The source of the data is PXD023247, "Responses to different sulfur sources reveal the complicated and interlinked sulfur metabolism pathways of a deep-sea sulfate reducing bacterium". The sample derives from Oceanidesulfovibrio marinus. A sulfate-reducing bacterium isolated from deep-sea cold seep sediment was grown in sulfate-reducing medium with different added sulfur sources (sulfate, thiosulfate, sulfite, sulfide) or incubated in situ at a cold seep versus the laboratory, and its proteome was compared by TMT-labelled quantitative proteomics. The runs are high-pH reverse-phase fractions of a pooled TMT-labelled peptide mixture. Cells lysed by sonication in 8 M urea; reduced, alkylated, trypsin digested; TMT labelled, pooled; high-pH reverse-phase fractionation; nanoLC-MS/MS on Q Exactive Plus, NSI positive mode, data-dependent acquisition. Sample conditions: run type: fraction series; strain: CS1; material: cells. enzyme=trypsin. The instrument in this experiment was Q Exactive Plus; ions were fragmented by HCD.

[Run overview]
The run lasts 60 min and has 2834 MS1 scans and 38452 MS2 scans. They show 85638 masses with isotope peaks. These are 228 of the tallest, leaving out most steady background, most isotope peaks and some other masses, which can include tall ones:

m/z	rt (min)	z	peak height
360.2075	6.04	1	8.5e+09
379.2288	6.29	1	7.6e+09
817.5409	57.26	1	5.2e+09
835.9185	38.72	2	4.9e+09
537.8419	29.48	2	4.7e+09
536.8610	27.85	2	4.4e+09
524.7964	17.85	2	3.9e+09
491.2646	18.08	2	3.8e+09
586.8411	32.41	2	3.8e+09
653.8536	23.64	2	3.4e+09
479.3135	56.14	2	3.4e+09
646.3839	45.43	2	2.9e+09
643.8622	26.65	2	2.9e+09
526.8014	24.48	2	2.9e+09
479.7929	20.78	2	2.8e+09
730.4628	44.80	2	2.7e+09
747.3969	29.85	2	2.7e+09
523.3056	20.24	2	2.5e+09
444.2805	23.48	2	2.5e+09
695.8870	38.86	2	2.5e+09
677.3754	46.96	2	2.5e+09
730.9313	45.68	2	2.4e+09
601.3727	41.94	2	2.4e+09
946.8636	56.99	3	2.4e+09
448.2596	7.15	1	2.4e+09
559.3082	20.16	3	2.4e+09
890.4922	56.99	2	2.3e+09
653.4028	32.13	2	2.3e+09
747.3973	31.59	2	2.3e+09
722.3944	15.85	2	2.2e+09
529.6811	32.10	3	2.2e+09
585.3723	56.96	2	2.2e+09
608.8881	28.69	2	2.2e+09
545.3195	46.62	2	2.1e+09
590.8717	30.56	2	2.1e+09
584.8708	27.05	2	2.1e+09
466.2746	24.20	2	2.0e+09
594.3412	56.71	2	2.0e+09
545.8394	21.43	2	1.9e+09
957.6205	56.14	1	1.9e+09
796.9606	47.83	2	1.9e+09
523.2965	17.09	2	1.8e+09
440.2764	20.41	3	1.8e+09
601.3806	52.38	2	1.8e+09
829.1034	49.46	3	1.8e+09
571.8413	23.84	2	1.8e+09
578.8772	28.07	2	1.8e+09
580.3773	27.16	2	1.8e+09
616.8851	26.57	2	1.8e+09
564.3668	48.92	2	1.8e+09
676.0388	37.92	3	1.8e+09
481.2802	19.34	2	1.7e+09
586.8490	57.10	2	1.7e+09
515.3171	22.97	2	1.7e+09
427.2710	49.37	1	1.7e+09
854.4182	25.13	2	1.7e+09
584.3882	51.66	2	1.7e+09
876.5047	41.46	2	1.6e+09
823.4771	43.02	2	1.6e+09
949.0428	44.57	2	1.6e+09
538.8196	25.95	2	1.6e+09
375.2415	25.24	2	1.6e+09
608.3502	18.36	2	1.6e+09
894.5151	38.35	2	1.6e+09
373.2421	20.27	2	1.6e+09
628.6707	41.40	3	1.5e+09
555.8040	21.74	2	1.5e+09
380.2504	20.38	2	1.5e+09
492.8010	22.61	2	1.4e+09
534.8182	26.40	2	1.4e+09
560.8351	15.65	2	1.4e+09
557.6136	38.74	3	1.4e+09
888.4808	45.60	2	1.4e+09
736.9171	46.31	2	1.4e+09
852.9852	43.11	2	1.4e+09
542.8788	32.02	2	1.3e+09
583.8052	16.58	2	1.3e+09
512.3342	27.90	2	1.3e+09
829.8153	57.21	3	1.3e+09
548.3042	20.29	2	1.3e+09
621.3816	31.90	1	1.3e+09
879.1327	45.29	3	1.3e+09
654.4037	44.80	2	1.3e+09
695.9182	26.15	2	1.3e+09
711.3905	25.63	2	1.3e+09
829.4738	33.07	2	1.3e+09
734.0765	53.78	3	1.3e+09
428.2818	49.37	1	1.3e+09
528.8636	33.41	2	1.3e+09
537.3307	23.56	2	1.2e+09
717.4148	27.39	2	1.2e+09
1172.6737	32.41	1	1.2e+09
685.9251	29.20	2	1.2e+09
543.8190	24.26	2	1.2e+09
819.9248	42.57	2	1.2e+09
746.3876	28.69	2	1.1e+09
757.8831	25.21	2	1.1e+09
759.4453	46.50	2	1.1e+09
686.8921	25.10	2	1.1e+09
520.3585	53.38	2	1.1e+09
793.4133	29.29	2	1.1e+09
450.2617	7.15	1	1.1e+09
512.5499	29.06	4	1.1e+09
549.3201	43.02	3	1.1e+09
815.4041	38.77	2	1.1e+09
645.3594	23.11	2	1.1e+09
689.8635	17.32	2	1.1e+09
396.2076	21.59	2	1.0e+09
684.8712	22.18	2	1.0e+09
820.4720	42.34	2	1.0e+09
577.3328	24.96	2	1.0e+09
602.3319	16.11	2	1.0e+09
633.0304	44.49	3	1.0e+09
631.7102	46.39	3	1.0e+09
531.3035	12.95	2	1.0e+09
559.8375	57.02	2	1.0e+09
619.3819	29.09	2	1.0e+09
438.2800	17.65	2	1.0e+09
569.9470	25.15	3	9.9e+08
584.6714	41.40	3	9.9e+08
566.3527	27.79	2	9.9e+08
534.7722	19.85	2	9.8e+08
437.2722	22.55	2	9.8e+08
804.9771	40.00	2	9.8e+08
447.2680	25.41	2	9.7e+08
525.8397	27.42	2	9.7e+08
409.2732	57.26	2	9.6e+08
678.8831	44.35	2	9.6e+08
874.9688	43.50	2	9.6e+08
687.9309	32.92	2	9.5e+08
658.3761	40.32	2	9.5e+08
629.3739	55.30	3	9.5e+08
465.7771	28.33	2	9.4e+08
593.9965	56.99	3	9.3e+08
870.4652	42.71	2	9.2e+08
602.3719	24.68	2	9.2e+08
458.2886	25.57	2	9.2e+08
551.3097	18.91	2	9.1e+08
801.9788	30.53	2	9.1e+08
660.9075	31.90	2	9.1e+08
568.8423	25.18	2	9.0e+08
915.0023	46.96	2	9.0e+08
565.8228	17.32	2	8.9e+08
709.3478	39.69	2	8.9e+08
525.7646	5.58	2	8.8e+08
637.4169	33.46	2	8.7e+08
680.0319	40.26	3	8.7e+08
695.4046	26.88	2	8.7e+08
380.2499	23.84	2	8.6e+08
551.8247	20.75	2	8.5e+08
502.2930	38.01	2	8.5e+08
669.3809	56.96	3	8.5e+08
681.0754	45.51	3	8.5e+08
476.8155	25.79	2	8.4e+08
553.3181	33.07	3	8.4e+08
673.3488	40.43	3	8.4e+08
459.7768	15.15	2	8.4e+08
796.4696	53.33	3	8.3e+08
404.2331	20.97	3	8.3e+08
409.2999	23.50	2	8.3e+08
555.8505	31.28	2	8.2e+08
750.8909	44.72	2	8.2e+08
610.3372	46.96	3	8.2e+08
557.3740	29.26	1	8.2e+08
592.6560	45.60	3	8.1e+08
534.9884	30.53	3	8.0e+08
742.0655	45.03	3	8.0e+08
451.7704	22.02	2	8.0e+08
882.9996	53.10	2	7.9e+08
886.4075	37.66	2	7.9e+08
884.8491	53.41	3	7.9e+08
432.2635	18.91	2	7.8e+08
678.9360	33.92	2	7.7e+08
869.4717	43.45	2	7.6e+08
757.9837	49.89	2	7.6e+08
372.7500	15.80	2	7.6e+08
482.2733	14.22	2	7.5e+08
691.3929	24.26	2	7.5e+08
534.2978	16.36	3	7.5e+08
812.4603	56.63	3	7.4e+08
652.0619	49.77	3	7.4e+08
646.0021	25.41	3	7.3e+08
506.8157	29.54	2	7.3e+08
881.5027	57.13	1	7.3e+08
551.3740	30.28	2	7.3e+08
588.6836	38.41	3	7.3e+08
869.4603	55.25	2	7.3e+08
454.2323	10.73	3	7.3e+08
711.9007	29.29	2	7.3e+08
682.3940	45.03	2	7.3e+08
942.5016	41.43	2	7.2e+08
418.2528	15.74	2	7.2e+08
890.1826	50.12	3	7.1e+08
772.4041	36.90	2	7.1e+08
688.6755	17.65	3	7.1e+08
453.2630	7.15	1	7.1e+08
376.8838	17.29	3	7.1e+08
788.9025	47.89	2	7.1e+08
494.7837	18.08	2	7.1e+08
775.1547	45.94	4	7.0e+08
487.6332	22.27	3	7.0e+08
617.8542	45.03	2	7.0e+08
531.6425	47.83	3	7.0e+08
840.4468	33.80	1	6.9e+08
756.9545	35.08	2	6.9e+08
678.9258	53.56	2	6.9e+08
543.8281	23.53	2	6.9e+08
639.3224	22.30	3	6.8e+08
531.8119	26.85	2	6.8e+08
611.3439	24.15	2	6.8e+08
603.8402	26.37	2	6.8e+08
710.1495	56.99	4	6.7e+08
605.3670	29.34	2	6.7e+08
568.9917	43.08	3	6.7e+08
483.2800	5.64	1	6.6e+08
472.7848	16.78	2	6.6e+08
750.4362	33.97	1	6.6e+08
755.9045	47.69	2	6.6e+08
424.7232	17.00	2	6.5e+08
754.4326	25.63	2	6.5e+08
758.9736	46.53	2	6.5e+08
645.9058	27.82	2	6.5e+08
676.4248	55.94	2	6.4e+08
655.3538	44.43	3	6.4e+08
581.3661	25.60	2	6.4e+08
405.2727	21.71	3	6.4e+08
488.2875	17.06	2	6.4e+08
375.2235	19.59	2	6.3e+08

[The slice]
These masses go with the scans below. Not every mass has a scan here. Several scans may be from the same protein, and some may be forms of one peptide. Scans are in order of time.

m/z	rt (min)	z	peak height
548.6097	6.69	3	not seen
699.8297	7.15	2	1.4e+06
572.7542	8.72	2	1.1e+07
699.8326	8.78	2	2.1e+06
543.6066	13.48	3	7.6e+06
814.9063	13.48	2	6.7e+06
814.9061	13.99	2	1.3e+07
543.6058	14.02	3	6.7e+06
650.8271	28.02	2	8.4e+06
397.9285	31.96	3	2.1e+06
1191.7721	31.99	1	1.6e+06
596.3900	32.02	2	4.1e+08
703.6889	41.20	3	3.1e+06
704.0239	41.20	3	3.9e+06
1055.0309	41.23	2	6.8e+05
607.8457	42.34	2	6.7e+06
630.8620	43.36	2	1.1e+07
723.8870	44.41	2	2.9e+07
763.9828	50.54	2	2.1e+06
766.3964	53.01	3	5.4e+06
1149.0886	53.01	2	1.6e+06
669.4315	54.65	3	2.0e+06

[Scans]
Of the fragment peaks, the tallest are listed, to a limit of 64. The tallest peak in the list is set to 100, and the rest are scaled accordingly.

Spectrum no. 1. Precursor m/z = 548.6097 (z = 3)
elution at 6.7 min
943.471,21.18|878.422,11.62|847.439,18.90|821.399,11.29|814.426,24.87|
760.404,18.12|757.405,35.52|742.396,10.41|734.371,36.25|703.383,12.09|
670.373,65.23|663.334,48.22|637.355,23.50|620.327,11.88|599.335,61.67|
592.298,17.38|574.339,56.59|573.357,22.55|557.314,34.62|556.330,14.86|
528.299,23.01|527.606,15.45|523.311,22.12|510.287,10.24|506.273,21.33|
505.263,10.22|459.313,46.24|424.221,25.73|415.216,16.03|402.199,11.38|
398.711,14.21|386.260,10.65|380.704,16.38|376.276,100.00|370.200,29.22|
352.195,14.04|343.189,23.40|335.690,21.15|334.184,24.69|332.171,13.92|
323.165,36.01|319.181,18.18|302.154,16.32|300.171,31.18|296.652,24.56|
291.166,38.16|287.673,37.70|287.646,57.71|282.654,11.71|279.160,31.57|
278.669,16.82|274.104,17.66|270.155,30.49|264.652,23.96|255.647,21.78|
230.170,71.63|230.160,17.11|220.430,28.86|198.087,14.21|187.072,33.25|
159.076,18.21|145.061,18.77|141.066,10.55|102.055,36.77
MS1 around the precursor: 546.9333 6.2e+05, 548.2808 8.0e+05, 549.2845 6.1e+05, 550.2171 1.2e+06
Fragment matches: {"y1+": 376.276, "y2+": 523.311, "y3+": 637.355, "y3++": 319.181, "b2+": 505.263, "b3+": 592.298, "b4+": 663.334, "b5+": 734.371, "b6+": 821.399, "b7+": 878.422, "y2-CH4SO+": 459.313, "y3-CH4SO+": 573.357, "y3-NH3+": 620.327, "b3-CH4SO+": 528.299, "b4-CH4SO+": 599.335, "b5-CH4SO+": 670.373, "b6-CH4SO+": 757.405, "b7-CH4SO+": 814.426, "b8-CH4SO+": 943.471, "E immonium": 102.055, "cleaved tag": 230.170}
Top candidate: (tmt)-M(ox)QSAASGENM(ox)K(tmt)
Confidence in the match: 0.99
Protein: sulfate adenylyltransferase (sat, A0A6P1ZKR7)

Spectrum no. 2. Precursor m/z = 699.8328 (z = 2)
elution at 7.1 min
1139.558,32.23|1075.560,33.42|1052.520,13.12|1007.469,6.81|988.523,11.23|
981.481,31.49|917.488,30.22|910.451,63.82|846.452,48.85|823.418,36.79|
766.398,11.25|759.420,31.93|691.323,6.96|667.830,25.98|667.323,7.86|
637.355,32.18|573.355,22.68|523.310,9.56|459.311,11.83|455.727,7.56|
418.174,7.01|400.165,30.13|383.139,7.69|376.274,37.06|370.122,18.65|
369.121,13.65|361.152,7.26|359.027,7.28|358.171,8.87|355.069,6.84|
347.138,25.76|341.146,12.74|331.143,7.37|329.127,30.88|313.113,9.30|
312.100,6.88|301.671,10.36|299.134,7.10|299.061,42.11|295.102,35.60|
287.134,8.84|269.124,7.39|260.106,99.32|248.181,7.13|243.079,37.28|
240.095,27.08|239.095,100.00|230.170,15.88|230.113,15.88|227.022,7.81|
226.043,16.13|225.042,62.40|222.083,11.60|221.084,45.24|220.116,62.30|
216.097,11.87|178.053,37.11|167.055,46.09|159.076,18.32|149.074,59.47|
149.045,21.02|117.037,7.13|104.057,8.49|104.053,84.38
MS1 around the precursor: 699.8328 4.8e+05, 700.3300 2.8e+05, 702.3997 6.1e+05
Compared with scan 1, this peptide measures about 245.16 Da lighter. Shared peaks include scan 1's y1+, y2+ and y3+. Shifted by that mass: scan 1's b2+ to 260.106, b3+ to 347.138, b4+ to 418.174.
Fragment matches: {"y1+": 376.274, "y2+": 523.310, "y3+": 637.355, "y4+": 766.398, "y5+": 823.418, "y6+": 910.451, "y6++": 455.727, "y7+": 981.481, "y8+": 1052.520, "y9+": 1139.558, "b2+": 260.106, "b3+": 347.138, "b4+": 418.174, "y2-CH4SO+": 459.311, "y3-CH4SO+": 573.355, "y5-CH4SO+": 759.420, "y6-CH4SO+": 846.452, "y7-CH4SO+": 917.488, "y8-CH4SO+": 988.523, "y9-CH4SO+": 1075.560, "b2-NH3+": 243.079, "b3-H2O+": 329.127, "b4-H2O+": 400.165, "parent-CH4SO++": 667.830, "parent-NH3++": 691.323, "internal ASG": 216.097, "internal SAA": 230.113, "internal QSA-H2O": 269.124, "internal QSA": 287.134, "internal QSAA": 358.171, "M immonium": 104.053, "cleaved tag": 230.170}
Top candidate: MQSAASGENM(ox)K(tmt)
Confidence in the match: 0.99
Protein: sulfate adenylyltransferase (sat, A0A6P1ZKR7)

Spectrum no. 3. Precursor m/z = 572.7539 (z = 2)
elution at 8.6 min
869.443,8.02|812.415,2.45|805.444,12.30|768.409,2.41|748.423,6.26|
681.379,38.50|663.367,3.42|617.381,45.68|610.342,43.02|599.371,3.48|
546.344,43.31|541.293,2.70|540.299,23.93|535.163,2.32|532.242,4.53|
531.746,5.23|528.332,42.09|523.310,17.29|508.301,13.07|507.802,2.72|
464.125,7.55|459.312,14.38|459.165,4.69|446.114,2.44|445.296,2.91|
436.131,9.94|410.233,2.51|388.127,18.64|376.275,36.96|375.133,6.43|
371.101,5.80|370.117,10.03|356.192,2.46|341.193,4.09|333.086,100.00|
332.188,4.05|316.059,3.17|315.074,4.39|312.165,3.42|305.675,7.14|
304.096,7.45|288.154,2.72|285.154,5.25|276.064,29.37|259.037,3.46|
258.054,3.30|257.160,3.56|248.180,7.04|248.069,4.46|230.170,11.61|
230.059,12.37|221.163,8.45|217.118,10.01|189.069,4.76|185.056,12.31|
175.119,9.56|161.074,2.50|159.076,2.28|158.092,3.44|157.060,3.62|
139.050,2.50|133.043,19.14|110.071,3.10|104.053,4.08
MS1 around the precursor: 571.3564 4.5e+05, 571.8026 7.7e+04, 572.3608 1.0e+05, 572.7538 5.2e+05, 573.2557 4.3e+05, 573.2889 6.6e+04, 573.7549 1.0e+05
Fragment matches: {"y1+": 376.275, "y2+": 523.310, "y3+": 610.342, "y4+": 681.379, "y4++": 341.193, "y5+": 812.415, "y6+": 869.443, "b2+": 276.064, "b3+": 333.086, "b4+": 464.125, "b5+": 535.163, "y2-CH4SO+": 459.312, "y3-CH4SO+": 546.344, "y4-CH4SO+": 617.381, "y4-H2O+": 663.367, "y4-H2O++": 332.188, "y5-CH4SO+": 748.423, "y6-CH4SO+": 805.444, "b2-H2O+": 258.054, "b3-H2O+": 315.074, "b4-H2O+": 446.114, "a1+": 133.043, "a2+": 248.069, "a4+": 436.131, "internal AS": 159.076, "internal GM-CO": 161.074, "internal GM": 189.069, "internal DGM": 304.096, "internal DGMA": 375.133, "M immonium": 104.053, "cleaved tag": 230.170}
Top candidate: C(cam)DGMASM(ox)K(tmt)
Confidence in the match: 0.99
Protein: sulfate adenylyltransferase (sat, A0A6P1ZKR7)

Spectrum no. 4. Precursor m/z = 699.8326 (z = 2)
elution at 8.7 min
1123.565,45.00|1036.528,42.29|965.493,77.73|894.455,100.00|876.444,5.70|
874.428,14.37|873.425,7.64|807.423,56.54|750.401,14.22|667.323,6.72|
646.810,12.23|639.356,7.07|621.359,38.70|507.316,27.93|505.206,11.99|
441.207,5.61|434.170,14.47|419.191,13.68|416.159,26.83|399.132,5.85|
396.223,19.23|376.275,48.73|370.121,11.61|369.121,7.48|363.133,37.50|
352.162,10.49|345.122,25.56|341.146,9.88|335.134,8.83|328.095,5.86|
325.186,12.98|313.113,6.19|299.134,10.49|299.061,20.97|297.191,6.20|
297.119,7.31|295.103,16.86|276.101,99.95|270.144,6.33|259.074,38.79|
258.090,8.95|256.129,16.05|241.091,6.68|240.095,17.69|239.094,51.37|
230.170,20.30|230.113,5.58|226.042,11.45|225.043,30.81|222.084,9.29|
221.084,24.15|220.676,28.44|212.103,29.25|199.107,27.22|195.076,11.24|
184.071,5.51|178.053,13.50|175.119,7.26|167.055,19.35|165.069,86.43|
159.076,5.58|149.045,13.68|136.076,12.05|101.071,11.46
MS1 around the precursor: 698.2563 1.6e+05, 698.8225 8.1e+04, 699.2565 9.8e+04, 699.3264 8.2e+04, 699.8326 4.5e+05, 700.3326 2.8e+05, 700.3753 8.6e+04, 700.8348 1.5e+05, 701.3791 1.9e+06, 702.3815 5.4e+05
Fragment matches: {"y1+": 376.275, "y2+": 507.316, "y3+": 621.359, "y4+": 750.401, "y5+": 807.423, "y6+": 894.455, "y7+": 965.493, "y8+": 1036.528, "y9+": 1123.565, "b2+": 276.101, "b3+": 363.133, "b4+": 434.170, "b5+": 505.206, "y6-H2O+": 876.444, "b2-CH4SO+": 212.103, "b2-H2O+": 258.090, "b2-NH3+": 259.074, "b3-CH4SO+": 299.134, "b3-H2O+": 345.122, "b4-H2O+": 416.159, "b5-CH4SO+": 441.207, "a3+": 335.134, "internal SA": 159.076, "internal SAA": 230.113, "Q immonium": 101.071, "cleaved tag": 230.170}
Top candidate: M(ox)QSAASGENMK(tmt)
Confidence in the match: 0.99
Protein: sulfate adenylyltransferase (sat, A0A6P1ZKR7)

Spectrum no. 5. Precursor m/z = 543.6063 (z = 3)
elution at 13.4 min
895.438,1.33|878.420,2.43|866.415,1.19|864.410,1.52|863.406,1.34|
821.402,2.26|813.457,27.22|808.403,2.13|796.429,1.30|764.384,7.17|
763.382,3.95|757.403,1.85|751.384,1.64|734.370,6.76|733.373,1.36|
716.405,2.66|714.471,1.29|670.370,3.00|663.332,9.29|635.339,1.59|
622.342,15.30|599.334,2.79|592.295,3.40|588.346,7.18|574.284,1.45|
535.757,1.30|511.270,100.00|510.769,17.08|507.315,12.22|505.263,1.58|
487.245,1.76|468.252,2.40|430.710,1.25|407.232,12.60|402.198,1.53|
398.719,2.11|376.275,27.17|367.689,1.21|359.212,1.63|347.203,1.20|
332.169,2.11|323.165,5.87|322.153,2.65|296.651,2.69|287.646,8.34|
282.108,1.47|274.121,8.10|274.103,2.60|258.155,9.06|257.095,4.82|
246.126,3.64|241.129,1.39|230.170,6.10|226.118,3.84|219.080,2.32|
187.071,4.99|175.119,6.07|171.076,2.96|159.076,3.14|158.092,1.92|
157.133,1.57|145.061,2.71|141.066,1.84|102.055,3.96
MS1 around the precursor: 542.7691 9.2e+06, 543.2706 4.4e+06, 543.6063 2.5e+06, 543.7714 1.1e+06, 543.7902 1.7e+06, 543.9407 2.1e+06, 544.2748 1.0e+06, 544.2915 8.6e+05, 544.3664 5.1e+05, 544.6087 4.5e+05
Against scan 1, this peptide measures about 15.01 Da lighter. Recurring here: that scan's b2+, b3+, b4+, b5+, b6+, b7+ and y1+. Moved by the same mass: that scan's y3+ to 622.342.
Fragment matches: {"y1+": 376.275, "y2+": 507.315, "y3+": 622.342, "y4+": 751.384, "y5+": 808.403, "y6+": 895.438, "b2+": 505.263, "b3+": 592.295, "b4+": 663.332, "b5+": 734.370, "b6+": 821.402, "b7+": 878.420, "y4-H2O+": 733.373, "b3-H2O+": 574.284, "b4-CH4SO+": 599.334, "b5-CH4SO+": 670.370, "b6-CH4SO+": 757.403, "a4+": 635.339, "internal SGE": 274.103, "E immonium": 102.055, "cleaved tag": 230.170}
Top candidate: (tmt)-M(ox)QSAASGEN(deam)MK(tmt)
Confidence in the match: 0.99
Protein: sulfate adenylyltransferase (sat, A0A6P1ZKR7)

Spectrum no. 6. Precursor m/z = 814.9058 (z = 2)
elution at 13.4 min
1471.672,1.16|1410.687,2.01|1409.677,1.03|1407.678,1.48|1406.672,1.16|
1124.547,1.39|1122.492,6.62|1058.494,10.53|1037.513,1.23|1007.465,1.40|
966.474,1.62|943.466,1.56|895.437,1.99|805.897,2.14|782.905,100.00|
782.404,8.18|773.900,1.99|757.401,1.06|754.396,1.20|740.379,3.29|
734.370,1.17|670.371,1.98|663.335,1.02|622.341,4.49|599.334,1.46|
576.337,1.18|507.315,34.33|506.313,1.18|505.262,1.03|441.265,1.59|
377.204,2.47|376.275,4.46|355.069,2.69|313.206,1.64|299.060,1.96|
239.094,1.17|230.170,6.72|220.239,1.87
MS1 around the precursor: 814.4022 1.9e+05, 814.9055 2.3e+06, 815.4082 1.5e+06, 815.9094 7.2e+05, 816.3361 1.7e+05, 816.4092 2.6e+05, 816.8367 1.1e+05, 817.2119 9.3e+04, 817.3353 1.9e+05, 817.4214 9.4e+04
Same neutral mass as scan 5, in a different charge state and at about the same time. Shared peaks include that scan's b2+, b4+, b5+, y1+, y2+, y3+ and y6+.
Fragment matches: {"y1+": 376.275, "y2+": 507.315, "y3+": 622.341, "y6+": 895.437, "y7+": 966.474, "y8+": 1037.513, "y9+": 1124.547, "b1+": 377.204, "b2+": 505.262, "b4+": 663.335, "b5+": 734.370, "b8+": 1007.465, "b9+": 1122.492, "b2-CH4SO+": 441.265, "b4-CH4SO+": 599.334, "b5-CH4SO+": 670.371, "b6-CH4SO+": 757.401, "b8-CH4SO+": 943.466, "b9-CH4SO+": 1058.494, "parent-CH4SO++": 782.905, "parent-H2O++": 805.897, "cleaved tag": 230.170}
Top candidate: (tmt)-M(ox)QSAASGEN(deam)MK(tmt)
Confidence in the match: 0.99
Protein: sulfate adenylyltransferase (sat, A0A6P1ZKR7)

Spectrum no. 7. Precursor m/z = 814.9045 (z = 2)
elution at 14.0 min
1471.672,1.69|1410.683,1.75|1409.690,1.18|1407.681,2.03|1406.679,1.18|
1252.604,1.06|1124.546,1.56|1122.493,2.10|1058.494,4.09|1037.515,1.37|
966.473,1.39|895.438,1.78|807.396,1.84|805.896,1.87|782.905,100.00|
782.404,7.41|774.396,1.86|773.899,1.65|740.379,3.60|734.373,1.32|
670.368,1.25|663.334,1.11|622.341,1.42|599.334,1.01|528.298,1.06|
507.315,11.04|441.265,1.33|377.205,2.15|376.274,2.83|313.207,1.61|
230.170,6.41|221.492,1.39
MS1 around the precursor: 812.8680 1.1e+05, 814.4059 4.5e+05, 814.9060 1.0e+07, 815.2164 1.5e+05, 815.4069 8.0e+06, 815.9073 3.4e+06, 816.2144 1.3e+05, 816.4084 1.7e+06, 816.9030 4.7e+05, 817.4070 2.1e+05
The same precursor as scan 6. The peaks in common include that scan's b9+, y1+, y2+, y3+, y6+, y7+, y8+ and y9+.
Fragment matches: {"y1+": 376.274, "y2+": 507.315, "y3+": 622.341, "y6+": 895.438, "y7+": 966.473, "y8+": 1037.515, "y9+": 1124.546, "y10+": 1252.604, "b1+": 377.205, "b4+": 663.334, "b5+": 734.373, "b9+": 1122.493, "b2-CH4SO+": 441.265, "b3-CH4SO+": 528.298, "b4-CH4SO+": 599.334, "b5-CH4SO+": 670.368, "b9-CH4SO+": 1058.494, "parent-CH4SO++": 782.905, "parent-H2O++": 805.896, "cleaved tag": 230.170}
Top candidate: (tmt)-M(ox)QSAASGEN(deam)MK(tmt)
Confidence in the match: 0.99
Protein: sulfate adenylyltransferase (sat, A0A6P1ZKR7)

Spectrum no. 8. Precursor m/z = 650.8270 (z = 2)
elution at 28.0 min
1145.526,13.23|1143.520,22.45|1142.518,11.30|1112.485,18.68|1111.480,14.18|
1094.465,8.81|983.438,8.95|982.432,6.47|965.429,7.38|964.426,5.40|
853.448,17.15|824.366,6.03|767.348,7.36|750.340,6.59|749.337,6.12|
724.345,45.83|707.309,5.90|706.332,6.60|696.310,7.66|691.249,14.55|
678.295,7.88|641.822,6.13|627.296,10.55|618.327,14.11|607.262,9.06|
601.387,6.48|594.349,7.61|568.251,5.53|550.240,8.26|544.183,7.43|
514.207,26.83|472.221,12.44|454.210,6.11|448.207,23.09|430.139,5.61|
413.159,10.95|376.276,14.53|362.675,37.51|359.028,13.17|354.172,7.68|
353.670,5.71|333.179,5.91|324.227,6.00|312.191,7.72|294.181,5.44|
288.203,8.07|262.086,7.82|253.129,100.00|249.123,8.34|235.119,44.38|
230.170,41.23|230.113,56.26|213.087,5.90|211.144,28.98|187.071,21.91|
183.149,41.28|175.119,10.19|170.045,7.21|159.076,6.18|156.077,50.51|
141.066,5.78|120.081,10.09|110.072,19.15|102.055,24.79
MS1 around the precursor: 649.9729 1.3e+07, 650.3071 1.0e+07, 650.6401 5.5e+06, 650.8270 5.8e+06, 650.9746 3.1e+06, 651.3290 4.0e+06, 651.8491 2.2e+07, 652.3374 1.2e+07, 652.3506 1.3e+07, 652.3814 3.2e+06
Fragment matches: {"y1+": 376.276, "y3+": 594.349, "y6+": 853.448, "b1+": 333.179, "b2+": 448.207, "b5+": 707.309, "parent-H2O++": 641.822, "cleaved tag": 230.170}
Top candidate: (tmt)-CDGMASMK(tmt)
Confidence in the match: 0.35
Protein: sulfate adenylyltransferase (sat, A0A6P1ZKR7), if the peptide is right

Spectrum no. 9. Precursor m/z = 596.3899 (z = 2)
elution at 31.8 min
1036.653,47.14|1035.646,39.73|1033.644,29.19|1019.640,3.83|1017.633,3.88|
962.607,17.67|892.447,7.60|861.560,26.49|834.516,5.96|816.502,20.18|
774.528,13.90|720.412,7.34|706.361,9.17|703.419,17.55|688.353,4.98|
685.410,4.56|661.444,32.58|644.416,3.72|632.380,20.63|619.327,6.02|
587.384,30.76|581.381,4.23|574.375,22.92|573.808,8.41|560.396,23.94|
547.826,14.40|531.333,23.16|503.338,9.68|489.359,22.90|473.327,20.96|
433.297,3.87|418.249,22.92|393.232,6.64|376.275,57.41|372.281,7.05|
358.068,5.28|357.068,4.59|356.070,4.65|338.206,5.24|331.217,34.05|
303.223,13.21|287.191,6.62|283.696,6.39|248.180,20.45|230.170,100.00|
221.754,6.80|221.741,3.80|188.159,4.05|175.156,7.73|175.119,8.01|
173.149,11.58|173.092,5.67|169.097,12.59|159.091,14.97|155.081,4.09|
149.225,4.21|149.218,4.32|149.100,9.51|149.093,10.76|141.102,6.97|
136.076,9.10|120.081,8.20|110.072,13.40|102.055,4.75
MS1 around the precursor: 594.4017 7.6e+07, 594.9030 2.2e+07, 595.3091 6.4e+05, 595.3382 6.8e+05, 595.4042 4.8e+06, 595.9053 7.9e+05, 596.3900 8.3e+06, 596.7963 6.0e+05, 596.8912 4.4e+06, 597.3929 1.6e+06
Fragment matches: {"y1+": 376.275, "y2+": 489.359, "y3+": 560.396, "y4+": 661.444, "y5+": 774.528, "y6+": 861.560, "b1+": 331.217, "b2+": 418.249, "b3+": 531.333, "b4+": 632.380, "b5+": 703.419, "b6+": 816.502, "y4-NH3+": 644.416, "b5-H2O+": 685.410, "a1+": 303.223, "a3+": 503.338, "parent-H2O++": 587.384, "cleaved tag": 230.170}
Top candidate: (tmt)-TSLTALK(tmt)
Confidence in the match: 0.99
Protein: 3-hydroxyacyl-[acyl-carrier-protein] dehydratase FabZ (fabZ, A0A6P1ZAL8)

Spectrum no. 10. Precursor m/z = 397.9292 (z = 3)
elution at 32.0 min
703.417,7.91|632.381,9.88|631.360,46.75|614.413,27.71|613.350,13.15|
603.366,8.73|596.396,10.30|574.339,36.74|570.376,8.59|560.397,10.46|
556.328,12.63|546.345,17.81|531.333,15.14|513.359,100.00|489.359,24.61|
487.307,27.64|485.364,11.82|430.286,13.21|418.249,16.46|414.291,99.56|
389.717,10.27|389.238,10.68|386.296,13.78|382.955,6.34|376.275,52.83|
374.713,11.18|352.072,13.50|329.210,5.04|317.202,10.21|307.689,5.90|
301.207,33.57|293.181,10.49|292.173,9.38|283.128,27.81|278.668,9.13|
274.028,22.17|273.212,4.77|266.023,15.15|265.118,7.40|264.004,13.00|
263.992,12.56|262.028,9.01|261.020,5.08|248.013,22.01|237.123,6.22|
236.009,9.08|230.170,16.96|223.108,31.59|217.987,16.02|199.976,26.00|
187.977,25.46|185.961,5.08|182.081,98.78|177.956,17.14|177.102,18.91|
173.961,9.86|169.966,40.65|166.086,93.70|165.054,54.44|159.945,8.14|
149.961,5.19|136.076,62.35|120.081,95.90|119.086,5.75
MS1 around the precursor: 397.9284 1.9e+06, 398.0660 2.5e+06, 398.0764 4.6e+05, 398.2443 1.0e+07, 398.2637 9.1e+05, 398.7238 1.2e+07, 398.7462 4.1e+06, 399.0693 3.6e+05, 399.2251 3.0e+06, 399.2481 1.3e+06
The same neutral mass as scan 9, in a different charge state and at about the same time. Shared peaks include scan 9's b2+, b3+, b4+, b5+, y1+, y2+ and y3+.
Fragment matches: {"y1+": 376.275, "y2+": 489.359, "y3+": 560.397, "b2+": 418.249, "b3+": 531.333, "b4+": 632.381, "b5+": 703.417, "cleaved tag": 230.170}
Top candidate: (tmt)-TSLTALK(tmt)
Confidence in the match: 0.90
Protein: 3-hydroxyacyl-[acyl-carrier-protein] dehydratase FabZ (fabZ, A0A6P1ZAL8)

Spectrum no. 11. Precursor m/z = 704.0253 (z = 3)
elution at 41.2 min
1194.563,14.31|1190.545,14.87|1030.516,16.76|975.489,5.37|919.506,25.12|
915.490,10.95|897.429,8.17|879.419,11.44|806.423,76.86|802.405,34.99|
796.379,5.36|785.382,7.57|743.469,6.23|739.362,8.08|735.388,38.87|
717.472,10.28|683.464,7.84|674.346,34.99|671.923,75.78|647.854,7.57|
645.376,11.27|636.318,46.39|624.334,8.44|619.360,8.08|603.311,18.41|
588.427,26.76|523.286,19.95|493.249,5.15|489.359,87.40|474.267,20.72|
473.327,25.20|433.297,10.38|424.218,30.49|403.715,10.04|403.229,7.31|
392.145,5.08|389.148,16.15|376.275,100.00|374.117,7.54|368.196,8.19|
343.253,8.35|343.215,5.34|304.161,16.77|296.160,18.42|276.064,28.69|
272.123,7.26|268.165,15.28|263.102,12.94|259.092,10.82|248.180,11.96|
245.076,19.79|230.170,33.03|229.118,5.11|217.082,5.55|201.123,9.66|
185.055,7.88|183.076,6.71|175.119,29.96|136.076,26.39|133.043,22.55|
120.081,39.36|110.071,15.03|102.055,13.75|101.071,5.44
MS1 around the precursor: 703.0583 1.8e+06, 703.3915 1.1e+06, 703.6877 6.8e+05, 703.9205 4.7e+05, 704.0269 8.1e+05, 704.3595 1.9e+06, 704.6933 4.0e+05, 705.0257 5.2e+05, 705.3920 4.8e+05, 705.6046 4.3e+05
Fragment matches: {"y1+": 175.119, "y2+": 304.161, "y3+": 403.229, "y4+": 474.267, "y5+": 603.311, "y6+": 674.346, "y7+": 802.405, "y8+": 915.490, "y9+": 1030.516, "y10+": 1190.545, "b4+": 636.318, "b5+": 735.388, "b6+": 806.423, "b7+": 919.506, "b9+": 1194.563, "y7-NH3+": 785.382, "internal AEA": 272.123, "internal LC(cam)D": 389.148, "Q immonium": 101.071, "E immonium": 102.055, "C(cam) immonium": 133.043, "Y immonium": 136.076, "cleaved tag": 230.170}
Top candidate: (tmt)-YGADVALC(cam)DIQAEAVER as its M+1 isotope
Confidence in the match: 0.99
Protein: 2-deoxy-D-gluconate 3-dehydrogenase (DQK91_05255, A0A6P1ZK83)

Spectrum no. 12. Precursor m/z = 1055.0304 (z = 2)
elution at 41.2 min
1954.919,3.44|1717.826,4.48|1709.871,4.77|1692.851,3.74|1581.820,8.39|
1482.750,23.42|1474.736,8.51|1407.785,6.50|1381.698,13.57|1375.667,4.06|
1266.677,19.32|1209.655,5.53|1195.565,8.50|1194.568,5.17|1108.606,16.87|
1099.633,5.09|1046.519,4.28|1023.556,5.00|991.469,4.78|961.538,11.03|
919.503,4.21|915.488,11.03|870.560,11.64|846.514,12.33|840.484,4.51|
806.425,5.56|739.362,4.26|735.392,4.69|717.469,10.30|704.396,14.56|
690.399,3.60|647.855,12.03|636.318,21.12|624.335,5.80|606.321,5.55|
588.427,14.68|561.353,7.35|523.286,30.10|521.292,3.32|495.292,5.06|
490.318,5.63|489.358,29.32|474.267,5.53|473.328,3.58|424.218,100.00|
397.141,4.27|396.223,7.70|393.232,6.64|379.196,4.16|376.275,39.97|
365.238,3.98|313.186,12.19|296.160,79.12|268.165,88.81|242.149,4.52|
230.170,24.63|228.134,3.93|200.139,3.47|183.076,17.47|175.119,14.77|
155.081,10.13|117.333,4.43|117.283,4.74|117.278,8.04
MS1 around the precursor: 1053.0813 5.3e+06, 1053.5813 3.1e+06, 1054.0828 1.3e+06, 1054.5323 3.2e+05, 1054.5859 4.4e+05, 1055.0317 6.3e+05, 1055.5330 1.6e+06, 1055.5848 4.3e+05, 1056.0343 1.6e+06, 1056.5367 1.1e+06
Fragment matches: {"y1+": 175.119, "y4+": 474.267, "y8+": 915.488, "b1+": 393.232, "b3+": 521.292, "b4+": 636.318, "b5+": 735.392, "b6+": 806.425, "b7+": 919.503, "b9+": 1194.568, "a1+": 365.238, "parent-NH3++": 1046.519, "cleaved tag": 230.170}
Top candidate: (tmt)-YGADVALC(cam)DIQAEAVER
Confidence in the match: 0.90
Protein: 2-deoxy-D-gluconate 3-dehydrogenase (DQK91_05255, A0A6P1ZK83)

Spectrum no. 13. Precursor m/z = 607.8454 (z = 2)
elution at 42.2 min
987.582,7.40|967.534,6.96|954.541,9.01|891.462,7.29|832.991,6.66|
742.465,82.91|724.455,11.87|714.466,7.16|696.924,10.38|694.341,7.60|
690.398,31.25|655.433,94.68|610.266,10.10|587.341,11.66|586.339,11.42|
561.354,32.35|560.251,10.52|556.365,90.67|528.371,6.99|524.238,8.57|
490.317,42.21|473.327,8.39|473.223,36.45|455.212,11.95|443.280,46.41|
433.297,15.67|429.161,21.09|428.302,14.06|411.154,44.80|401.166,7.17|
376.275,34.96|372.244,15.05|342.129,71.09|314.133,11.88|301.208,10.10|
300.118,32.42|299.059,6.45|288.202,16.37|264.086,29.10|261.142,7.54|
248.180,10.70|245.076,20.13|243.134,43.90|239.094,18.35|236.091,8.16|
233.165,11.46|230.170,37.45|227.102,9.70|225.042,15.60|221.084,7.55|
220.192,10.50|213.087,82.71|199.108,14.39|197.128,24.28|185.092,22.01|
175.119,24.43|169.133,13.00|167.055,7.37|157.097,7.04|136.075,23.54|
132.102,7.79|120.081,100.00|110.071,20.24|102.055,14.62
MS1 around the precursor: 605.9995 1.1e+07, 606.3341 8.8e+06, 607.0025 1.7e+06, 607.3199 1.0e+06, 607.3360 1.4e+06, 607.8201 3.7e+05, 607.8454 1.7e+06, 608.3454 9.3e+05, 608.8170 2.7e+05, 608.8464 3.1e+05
Fragment matches: {"y1+": 132.102, "y2+": 261.142, "y4+": 473.223, "y5+": 560.251, "b1+": 301.208, "b2+": 372.244, "b3+": 443.280, "b4+": 556.365, "b5+": 655.433, "b6+": 742.465, "b8+": 954.541, "y2-H2O+": 243.134, "y4-H2O+": 455.212, "b6-H2O+": 724.455, "a4+": 528.371, "a6+": 714.466, "internal SPD": 300.118, "internal PDE": 342.129, "internal SPDE": 429.161, "E immonium": 102.055, "cleaved tag": 230.170}
Top candidate: (tmt)-AAALVSPDEI
Confidence in the match: 0.99
Protein: 3-hydroxyacyl-[acyl-carrier-protein] dehydratase FabZ (fabZ, A0A6P1ZAL8)

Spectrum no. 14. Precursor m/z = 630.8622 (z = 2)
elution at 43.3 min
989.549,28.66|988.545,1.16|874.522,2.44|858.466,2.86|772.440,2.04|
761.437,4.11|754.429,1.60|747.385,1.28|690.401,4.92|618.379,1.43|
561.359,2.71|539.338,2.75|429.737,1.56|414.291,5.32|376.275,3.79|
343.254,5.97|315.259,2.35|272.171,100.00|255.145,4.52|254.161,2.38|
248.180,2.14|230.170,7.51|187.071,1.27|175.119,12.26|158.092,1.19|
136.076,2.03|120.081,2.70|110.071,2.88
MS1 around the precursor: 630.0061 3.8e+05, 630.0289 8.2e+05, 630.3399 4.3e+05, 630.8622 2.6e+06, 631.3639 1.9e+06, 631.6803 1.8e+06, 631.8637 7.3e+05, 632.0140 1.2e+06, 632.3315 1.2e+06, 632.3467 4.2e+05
Fragment matches: {"y1+": 175.119, "y2+": 272.171, "b1+": 343.254, "b2+": 414.291, "b3+": 561.359, "b4+": 690.401, "b5+": 761.437, "b6+": 874.522, "b7+": 989.549, "y1-NH3+": 158.092, "y2-H2O+": 254.161, "y2-NH3+": 255.145, "a1+": 315.259, "F immonium": 120.081, "cleaved tag": 230.170}
Top candidate: (tmt)-LAFEALDPR
Confidence in the match: 0.99
Protein: 1-deoxy-D-xylulose 5-phosphate reductoisomerase (dxr, A0ABX6NEX3)

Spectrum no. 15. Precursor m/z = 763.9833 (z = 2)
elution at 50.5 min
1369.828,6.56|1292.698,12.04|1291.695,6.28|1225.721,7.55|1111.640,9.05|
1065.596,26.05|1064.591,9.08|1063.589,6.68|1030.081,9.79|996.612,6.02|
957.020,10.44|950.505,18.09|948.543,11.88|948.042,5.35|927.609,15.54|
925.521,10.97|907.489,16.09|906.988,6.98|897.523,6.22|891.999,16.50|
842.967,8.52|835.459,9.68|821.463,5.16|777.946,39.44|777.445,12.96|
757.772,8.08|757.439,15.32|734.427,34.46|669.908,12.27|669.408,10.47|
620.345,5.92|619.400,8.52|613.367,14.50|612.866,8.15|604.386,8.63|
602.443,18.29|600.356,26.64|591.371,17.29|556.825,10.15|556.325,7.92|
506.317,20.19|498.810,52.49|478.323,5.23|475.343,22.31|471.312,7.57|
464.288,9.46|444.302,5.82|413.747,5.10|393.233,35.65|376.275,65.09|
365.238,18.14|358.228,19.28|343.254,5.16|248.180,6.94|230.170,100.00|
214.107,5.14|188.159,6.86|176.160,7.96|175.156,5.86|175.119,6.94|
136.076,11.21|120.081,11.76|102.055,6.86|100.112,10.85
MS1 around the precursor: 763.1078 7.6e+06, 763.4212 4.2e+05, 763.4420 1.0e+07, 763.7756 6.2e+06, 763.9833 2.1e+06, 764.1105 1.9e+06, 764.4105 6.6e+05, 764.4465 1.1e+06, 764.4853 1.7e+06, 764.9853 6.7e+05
Fragment matches: {"y1+": 376.275, "y3+": 602.443, "y6+": 927.609, "b1+": 358.228, "b2+": 471.312, "b3+": 600.356, "b6+": 925.521, "a6+": 897.523, "E immonium": 102.055, "cleaved tag": 230.170}
Top candidate: (tmt)-QLEPLDLIK(tmt)
Confidence in the match: 0.95
Protein: 1-deoxy-D-xylulose 5-phosphate reductoisomerase (dxr, A0ABX6NEX3)

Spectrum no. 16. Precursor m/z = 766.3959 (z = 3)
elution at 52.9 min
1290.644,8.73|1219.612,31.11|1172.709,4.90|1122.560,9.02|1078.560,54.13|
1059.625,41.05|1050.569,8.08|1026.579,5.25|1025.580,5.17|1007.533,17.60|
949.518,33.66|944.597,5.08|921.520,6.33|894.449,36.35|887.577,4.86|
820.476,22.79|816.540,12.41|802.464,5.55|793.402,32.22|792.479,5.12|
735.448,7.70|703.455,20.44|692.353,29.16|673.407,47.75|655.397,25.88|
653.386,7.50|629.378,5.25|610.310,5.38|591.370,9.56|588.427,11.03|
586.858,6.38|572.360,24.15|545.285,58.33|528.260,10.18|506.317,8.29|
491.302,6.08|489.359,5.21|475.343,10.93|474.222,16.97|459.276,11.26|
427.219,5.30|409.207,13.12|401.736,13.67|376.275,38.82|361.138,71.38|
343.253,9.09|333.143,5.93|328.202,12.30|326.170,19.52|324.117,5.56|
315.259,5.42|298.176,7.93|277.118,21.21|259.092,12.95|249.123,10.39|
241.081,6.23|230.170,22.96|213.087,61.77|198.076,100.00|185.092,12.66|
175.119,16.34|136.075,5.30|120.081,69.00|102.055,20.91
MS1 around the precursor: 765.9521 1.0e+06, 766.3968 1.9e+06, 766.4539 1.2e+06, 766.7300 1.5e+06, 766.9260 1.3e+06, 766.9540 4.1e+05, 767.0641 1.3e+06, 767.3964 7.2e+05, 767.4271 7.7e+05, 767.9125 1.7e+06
Fragment matches: {"y1+": 175.119, "y4+": 545.285, "y5+": 692.353, "y6+": 793.402, "y7+": 894.449, "y8+": 1007.533, "y9+": 1122.560, "y10+": 1219.612, "y10++": 610.310, "b3+": 459.276, "b4+": 572.360, "b5+": 673.407, "b6+": 820.476, "b7+": 949.518, "b8+": 1078.560, "b10+": 1290.644, "y4-NH3+": 528.260, "b5-H2O+": 655.397, "b6-H2O+": 802.464, "a6+": 792.479, "a7+": 921.520, "a8+": 1050.569, "internal PD-CO": 185.092, "internal PD": 213.087, "internal EE-H2O": 241.081, "internal TF": 249.123, "internal EE": 259.092, "internal FE": 277.118, "internal PDL": 326.170, "internal PDLT": 427.219, "E immonium": 102.055, "F immonium": 120.081, "cleaved tag": 230.170}
Top candidate: (tmt)-AGTLTFEEPDLTTFPC(cam)LR
Confidence in the match: 0.99
Protein: 1-deoxy-D-xylulose 5-phosphate reductoisomerase (dxr, A0ABX6NEX3)

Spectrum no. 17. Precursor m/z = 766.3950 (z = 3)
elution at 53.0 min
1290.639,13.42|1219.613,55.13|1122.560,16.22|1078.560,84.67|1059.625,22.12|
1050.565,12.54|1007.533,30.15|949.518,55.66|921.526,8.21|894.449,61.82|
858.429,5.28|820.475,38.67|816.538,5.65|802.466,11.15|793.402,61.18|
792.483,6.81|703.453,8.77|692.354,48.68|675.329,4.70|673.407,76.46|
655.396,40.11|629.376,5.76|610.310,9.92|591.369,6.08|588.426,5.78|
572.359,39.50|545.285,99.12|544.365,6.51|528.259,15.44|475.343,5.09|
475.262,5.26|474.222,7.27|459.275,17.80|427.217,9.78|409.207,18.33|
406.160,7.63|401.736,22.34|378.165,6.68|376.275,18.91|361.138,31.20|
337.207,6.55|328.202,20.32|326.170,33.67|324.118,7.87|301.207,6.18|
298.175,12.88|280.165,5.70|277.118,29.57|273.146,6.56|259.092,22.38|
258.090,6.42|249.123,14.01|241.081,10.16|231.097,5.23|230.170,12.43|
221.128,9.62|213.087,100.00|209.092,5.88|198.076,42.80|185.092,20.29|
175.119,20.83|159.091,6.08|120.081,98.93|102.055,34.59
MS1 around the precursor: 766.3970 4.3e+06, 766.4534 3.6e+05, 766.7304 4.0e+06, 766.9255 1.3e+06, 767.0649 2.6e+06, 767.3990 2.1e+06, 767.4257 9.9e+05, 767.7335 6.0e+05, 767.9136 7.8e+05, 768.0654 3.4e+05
The same precursor as scan 16 and at about the same time. Recurring here: that scan's y4+, y5+, y6+, y7+, y8+, y9+, y10+ and y10++.
Fragment matches: {"y1+": 175.119, "y4+": 545.285, "y4++": 273.146, "y5+": 692.354, "y6+": 793.402, "y7+": 894.449, "y8+": 1007.533, "y9+": 1122.560, "y10+": 1219.613, "y10++": 610.310, "b1+": 301.207, "b3+": 459.275, "b4+": 572.359, "b5+": 673.407, "b6+": 820.475, "b7+": 949.518, "b8+": 1078.560, "b10+": 1290.639, "y4-NH3+": 528.259, "y5-NH3+": 675.329, "b5-H2O+": 655.396, "b6-H2O+": 802.466, "a4+": 544.365, "a6+": 792.483, "a7+": 921.526, "a8+": 1050.565, "internal PD-CO": 185.092, "internal PD": 213.087, "internal TF-CO": 221.128, "internal EE-CO": 231.097, "internal EE-H2O": 241.081, "internal TF": 249.123, "internal PC(cam)": 258.090, "internal EE": 259.092, "internal FE": 277.118, "internal PDL": 326.170, "internal TFE": 378.165, "internal FEE": 406.160, "internal PDLT": 427.217, "E immonium": 102.055, "F immonium": 120.081, "cleaved tag": 230.170}
Top candidate: (tmt)-AGTLTFEEPDLTTFPC(cam)LR
Confidence in the match: 0.99
Protein: 1-deoxy-D-xylulose 5-phosphate reductoisomerase (dxr, A0ABX6NEX3)

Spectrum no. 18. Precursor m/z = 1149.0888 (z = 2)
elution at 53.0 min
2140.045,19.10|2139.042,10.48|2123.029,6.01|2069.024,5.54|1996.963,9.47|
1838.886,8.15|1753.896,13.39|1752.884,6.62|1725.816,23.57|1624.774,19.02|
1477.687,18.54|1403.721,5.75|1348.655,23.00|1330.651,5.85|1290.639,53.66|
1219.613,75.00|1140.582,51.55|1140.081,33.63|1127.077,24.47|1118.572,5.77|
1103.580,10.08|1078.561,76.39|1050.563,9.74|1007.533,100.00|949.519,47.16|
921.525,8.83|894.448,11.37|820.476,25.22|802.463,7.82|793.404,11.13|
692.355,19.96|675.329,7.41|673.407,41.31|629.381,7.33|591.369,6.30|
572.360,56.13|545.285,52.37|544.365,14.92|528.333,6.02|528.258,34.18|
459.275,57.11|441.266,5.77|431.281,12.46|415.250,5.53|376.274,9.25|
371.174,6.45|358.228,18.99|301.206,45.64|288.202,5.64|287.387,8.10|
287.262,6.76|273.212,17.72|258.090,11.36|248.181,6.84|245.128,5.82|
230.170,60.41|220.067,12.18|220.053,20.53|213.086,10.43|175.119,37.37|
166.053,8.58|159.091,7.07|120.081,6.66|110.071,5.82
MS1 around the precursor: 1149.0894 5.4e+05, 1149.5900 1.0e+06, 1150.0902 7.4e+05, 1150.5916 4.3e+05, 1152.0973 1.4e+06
Same neutral mass as scan 17, in a different charge state and at about the same time. Shared peaks include that scan's b10+, y1+, y4+, y5+, y6+, y7+, y8+ and y10+.
Fragment matches: {"y1+": 175.119, "y2+": 288.202, "y4+": 545.285, "y5+": 692.355, "y6+": 793.404, "y7+": 894.448, "y8+": 1007.533, "y10+": 1219.613, "y11+": 1348.655, "y12+": 1477.687, "y13+": 1624.774, "y14+": 1725.816, "y15+": 1838.886, "y17+": 1996.963, "b1+": 301.206, "b2+": 358.228, "b3+": 459.275, "b4+": 572.360, "b5+": 673.407, "b6+": 820.476, "b7+": 949.519, "b8+": 1078.561, "b10+": 1290.639, "b11+": 1403.721, "b14+": 1752.884, "y4-NH3+": 528.258, "y5-NH3+": 675.329, "y11-H2O+": 1330.651, "b3-H2O+": 441.266, "b6-H2O+": 802.463, "a1+": 273.212, "a3+": 431.281, "a4+": 544.365, "a7+": 921.525, "a8+": 1050.563, "parent-H2O++": 1140.081, "parent-NH3++": 1140.582, "internal PD": 213.086, "internal FP": 245.128, "internal PC(cam)": 258.090, "internal PC(cam)L": 371.174, "F immonium": 120.081, "cleaved tag": 230.170, "b14+ isotope": 1753.896}
Top candidate: (tmt)-AGTLTFEEPDLTTFPC(cam)LR
Confidence in the match: 0.99
Protein: 1-deoxy-D-xylulose 5-phosphate reductoisomerase (dxr, A0ABX6NEX3)

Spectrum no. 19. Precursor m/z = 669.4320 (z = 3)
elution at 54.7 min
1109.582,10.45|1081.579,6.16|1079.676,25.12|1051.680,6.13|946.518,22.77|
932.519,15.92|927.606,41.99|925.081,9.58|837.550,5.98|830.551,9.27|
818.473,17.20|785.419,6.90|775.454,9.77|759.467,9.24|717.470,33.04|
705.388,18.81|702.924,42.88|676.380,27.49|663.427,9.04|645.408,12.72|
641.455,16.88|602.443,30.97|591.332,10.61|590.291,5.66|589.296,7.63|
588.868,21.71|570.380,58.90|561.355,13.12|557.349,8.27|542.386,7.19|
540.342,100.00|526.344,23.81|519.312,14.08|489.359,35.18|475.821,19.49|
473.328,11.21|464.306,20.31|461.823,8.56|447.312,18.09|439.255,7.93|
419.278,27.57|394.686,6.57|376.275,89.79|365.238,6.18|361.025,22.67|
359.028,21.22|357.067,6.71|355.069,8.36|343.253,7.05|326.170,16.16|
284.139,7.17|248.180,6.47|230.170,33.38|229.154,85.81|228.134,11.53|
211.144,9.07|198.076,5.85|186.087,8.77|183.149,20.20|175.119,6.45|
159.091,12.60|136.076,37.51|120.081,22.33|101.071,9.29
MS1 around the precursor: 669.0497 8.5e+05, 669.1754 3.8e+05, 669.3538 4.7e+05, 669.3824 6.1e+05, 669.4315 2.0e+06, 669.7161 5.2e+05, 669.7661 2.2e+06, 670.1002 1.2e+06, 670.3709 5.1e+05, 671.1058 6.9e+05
Against scan 15, the neutral mass is about 479.32 Da heavier. Recurring here: scan 15's y1+, y3+ and y6+. Moved by the same mass: that scan's b1+ to 837.550 (b5+ here), b3+ to 1079.676 (b7+ here).
Fragment matches: {"y1+": 376.275, "y2+": 489.359, "y3+": 602.443, "y4+": 717.470, "y5+": 830.551, "y6+": 927.606, "y6++": 464.306, "b5+": 837.550, "b5++": 419.278, "b6++": 475.821, "b7+": 1079.676, "b7++": 540.342, "b8++": 588.868, "b9++": 645.408, "b10++": 702.924, "b11++": 759.467, "a7+": 1051.680, "parent-H2O+++": 663.427, "internal LP-CO": 183.149, "internal LP": 211.144, "internal PLD": 326.170, "internal PLDL": 439.255, "Q immonium": 101.071, "cleaved tag": 230.170}
Top candidate: (tmt)-RLPLQLEPLDLIK(tmt)
Confidence in the match: 0.99
Protein: 1-deoxy-D-xylulose 5-phosphate reductoisomerase (dxr, A0ABX6NEX3)
Apparently also in the isolation window: (tmt)-AFAWLNLGQVDNAK(tmt), charge 3, m/z 669.05; its peaks: y2+ 447.312, b3+ 519.312, y3+ 561.355, y4+ 676.380, b4+ 705.388, y5+ 775.454, b5+ 818.473, b6+ 932.519

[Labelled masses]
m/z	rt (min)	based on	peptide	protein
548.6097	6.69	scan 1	(tmt)-M(ox)QSAASGENM(ox)K(tmt)	sat
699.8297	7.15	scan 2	MQSAASGENM(ox)K(tmt)	sat
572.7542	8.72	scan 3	C(cam)DGMASM(ox)K(tmt)	sat
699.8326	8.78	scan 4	M(ox)QSAASGENMK(tmt)	sat
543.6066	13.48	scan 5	(tmt)-M(ox)QSAASGEN(deam)MK(tmt)	sat
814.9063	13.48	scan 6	(tmt)-M(ox)QSAASGEN(deam)MK(tmt)	sat
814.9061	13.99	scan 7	(tmt)-M(ox)QSAASGEN(deam)MK(tmt)	sat
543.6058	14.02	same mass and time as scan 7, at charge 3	(tmt)-M(ox)QSAASGEN(deam)MK(tmt)	sat
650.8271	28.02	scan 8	(tmt)-CDGMASMK(tmt) (only a guess)	sat, if the peptide is right
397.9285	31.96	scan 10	(tmt)-TSLTALK(tmt)	fabZ
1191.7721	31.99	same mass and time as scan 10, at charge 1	(tmt)-TSLTALK(tmt)	fabZ
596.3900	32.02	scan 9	(tmt)-TSLTALK(tmt)	fabZ
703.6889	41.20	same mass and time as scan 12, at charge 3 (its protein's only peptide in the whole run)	(tmt)-YGADVALC(cam)DIQAEAVER	2-deoxy-D-gluconate 3-dehydrogenase (A0A6P1ZK83) (rests on one peptide)
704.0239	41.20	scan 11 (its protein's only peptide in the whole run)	(tmt)-YGADVALC(cam)DIQAEAVER as its M+1 isotope	2-deoxy-D-gluconate 3-dehydrogenase (A0A6P1ZK83) (rests on one peptide)
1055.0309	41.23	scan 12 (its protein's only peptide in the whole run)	(tmt)-YGADVALC(cam)DIQAEAVER	2-deoxy-D-gluconate 3-dehydrogenase (A0A6P1ZK83) (rests on one peptide)
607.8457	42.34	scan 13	(tmt)-AAALVSPDEI	fabZ
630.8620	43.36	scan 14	(tmt)-LAFEALDPR	dxr
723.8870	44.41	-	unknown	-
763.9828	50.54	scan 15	(tmt)-QLEPLDLIK(tmt)	dxr
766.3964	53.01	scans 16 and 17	(tmt)-AGTLTFEEPDLTTFPC(cam)LR	dxr
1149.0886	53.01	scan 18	(tmt)-AGTLTFEEPDLTTFPC(cam)LR	dxr
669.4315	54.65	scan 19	(tmt)-RLPLQLEPLDLIK(tmt)	dxr

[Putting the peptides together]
- Scans 1, 2, 3, 4, 5, 6 and 7: 2 peptides of sulfate adenylyltransferase (sat, A0A6P1ZKR7). These scans cover residues 356-363 and 418-428 of its 428 residues. Scan 8 may belong here too.
- Scans 9, 10 and 13: 2 peptides of 3-hydroxyacyl-[acyl-carrier-protein] dehydratase FabZ (fabZ, A0A6P1ZAL8). These scans cover residues 42-48 and 149-158 of its 158 residues.
- Scans 14, 15, 16, 17, 18 and 19: 4 peptides of 1-deoxy-D-xylulose 5-phosphate reductoisomerase (dxr, A0ABX6NEX3). These scans cover residues 297-336 of its 409 residues.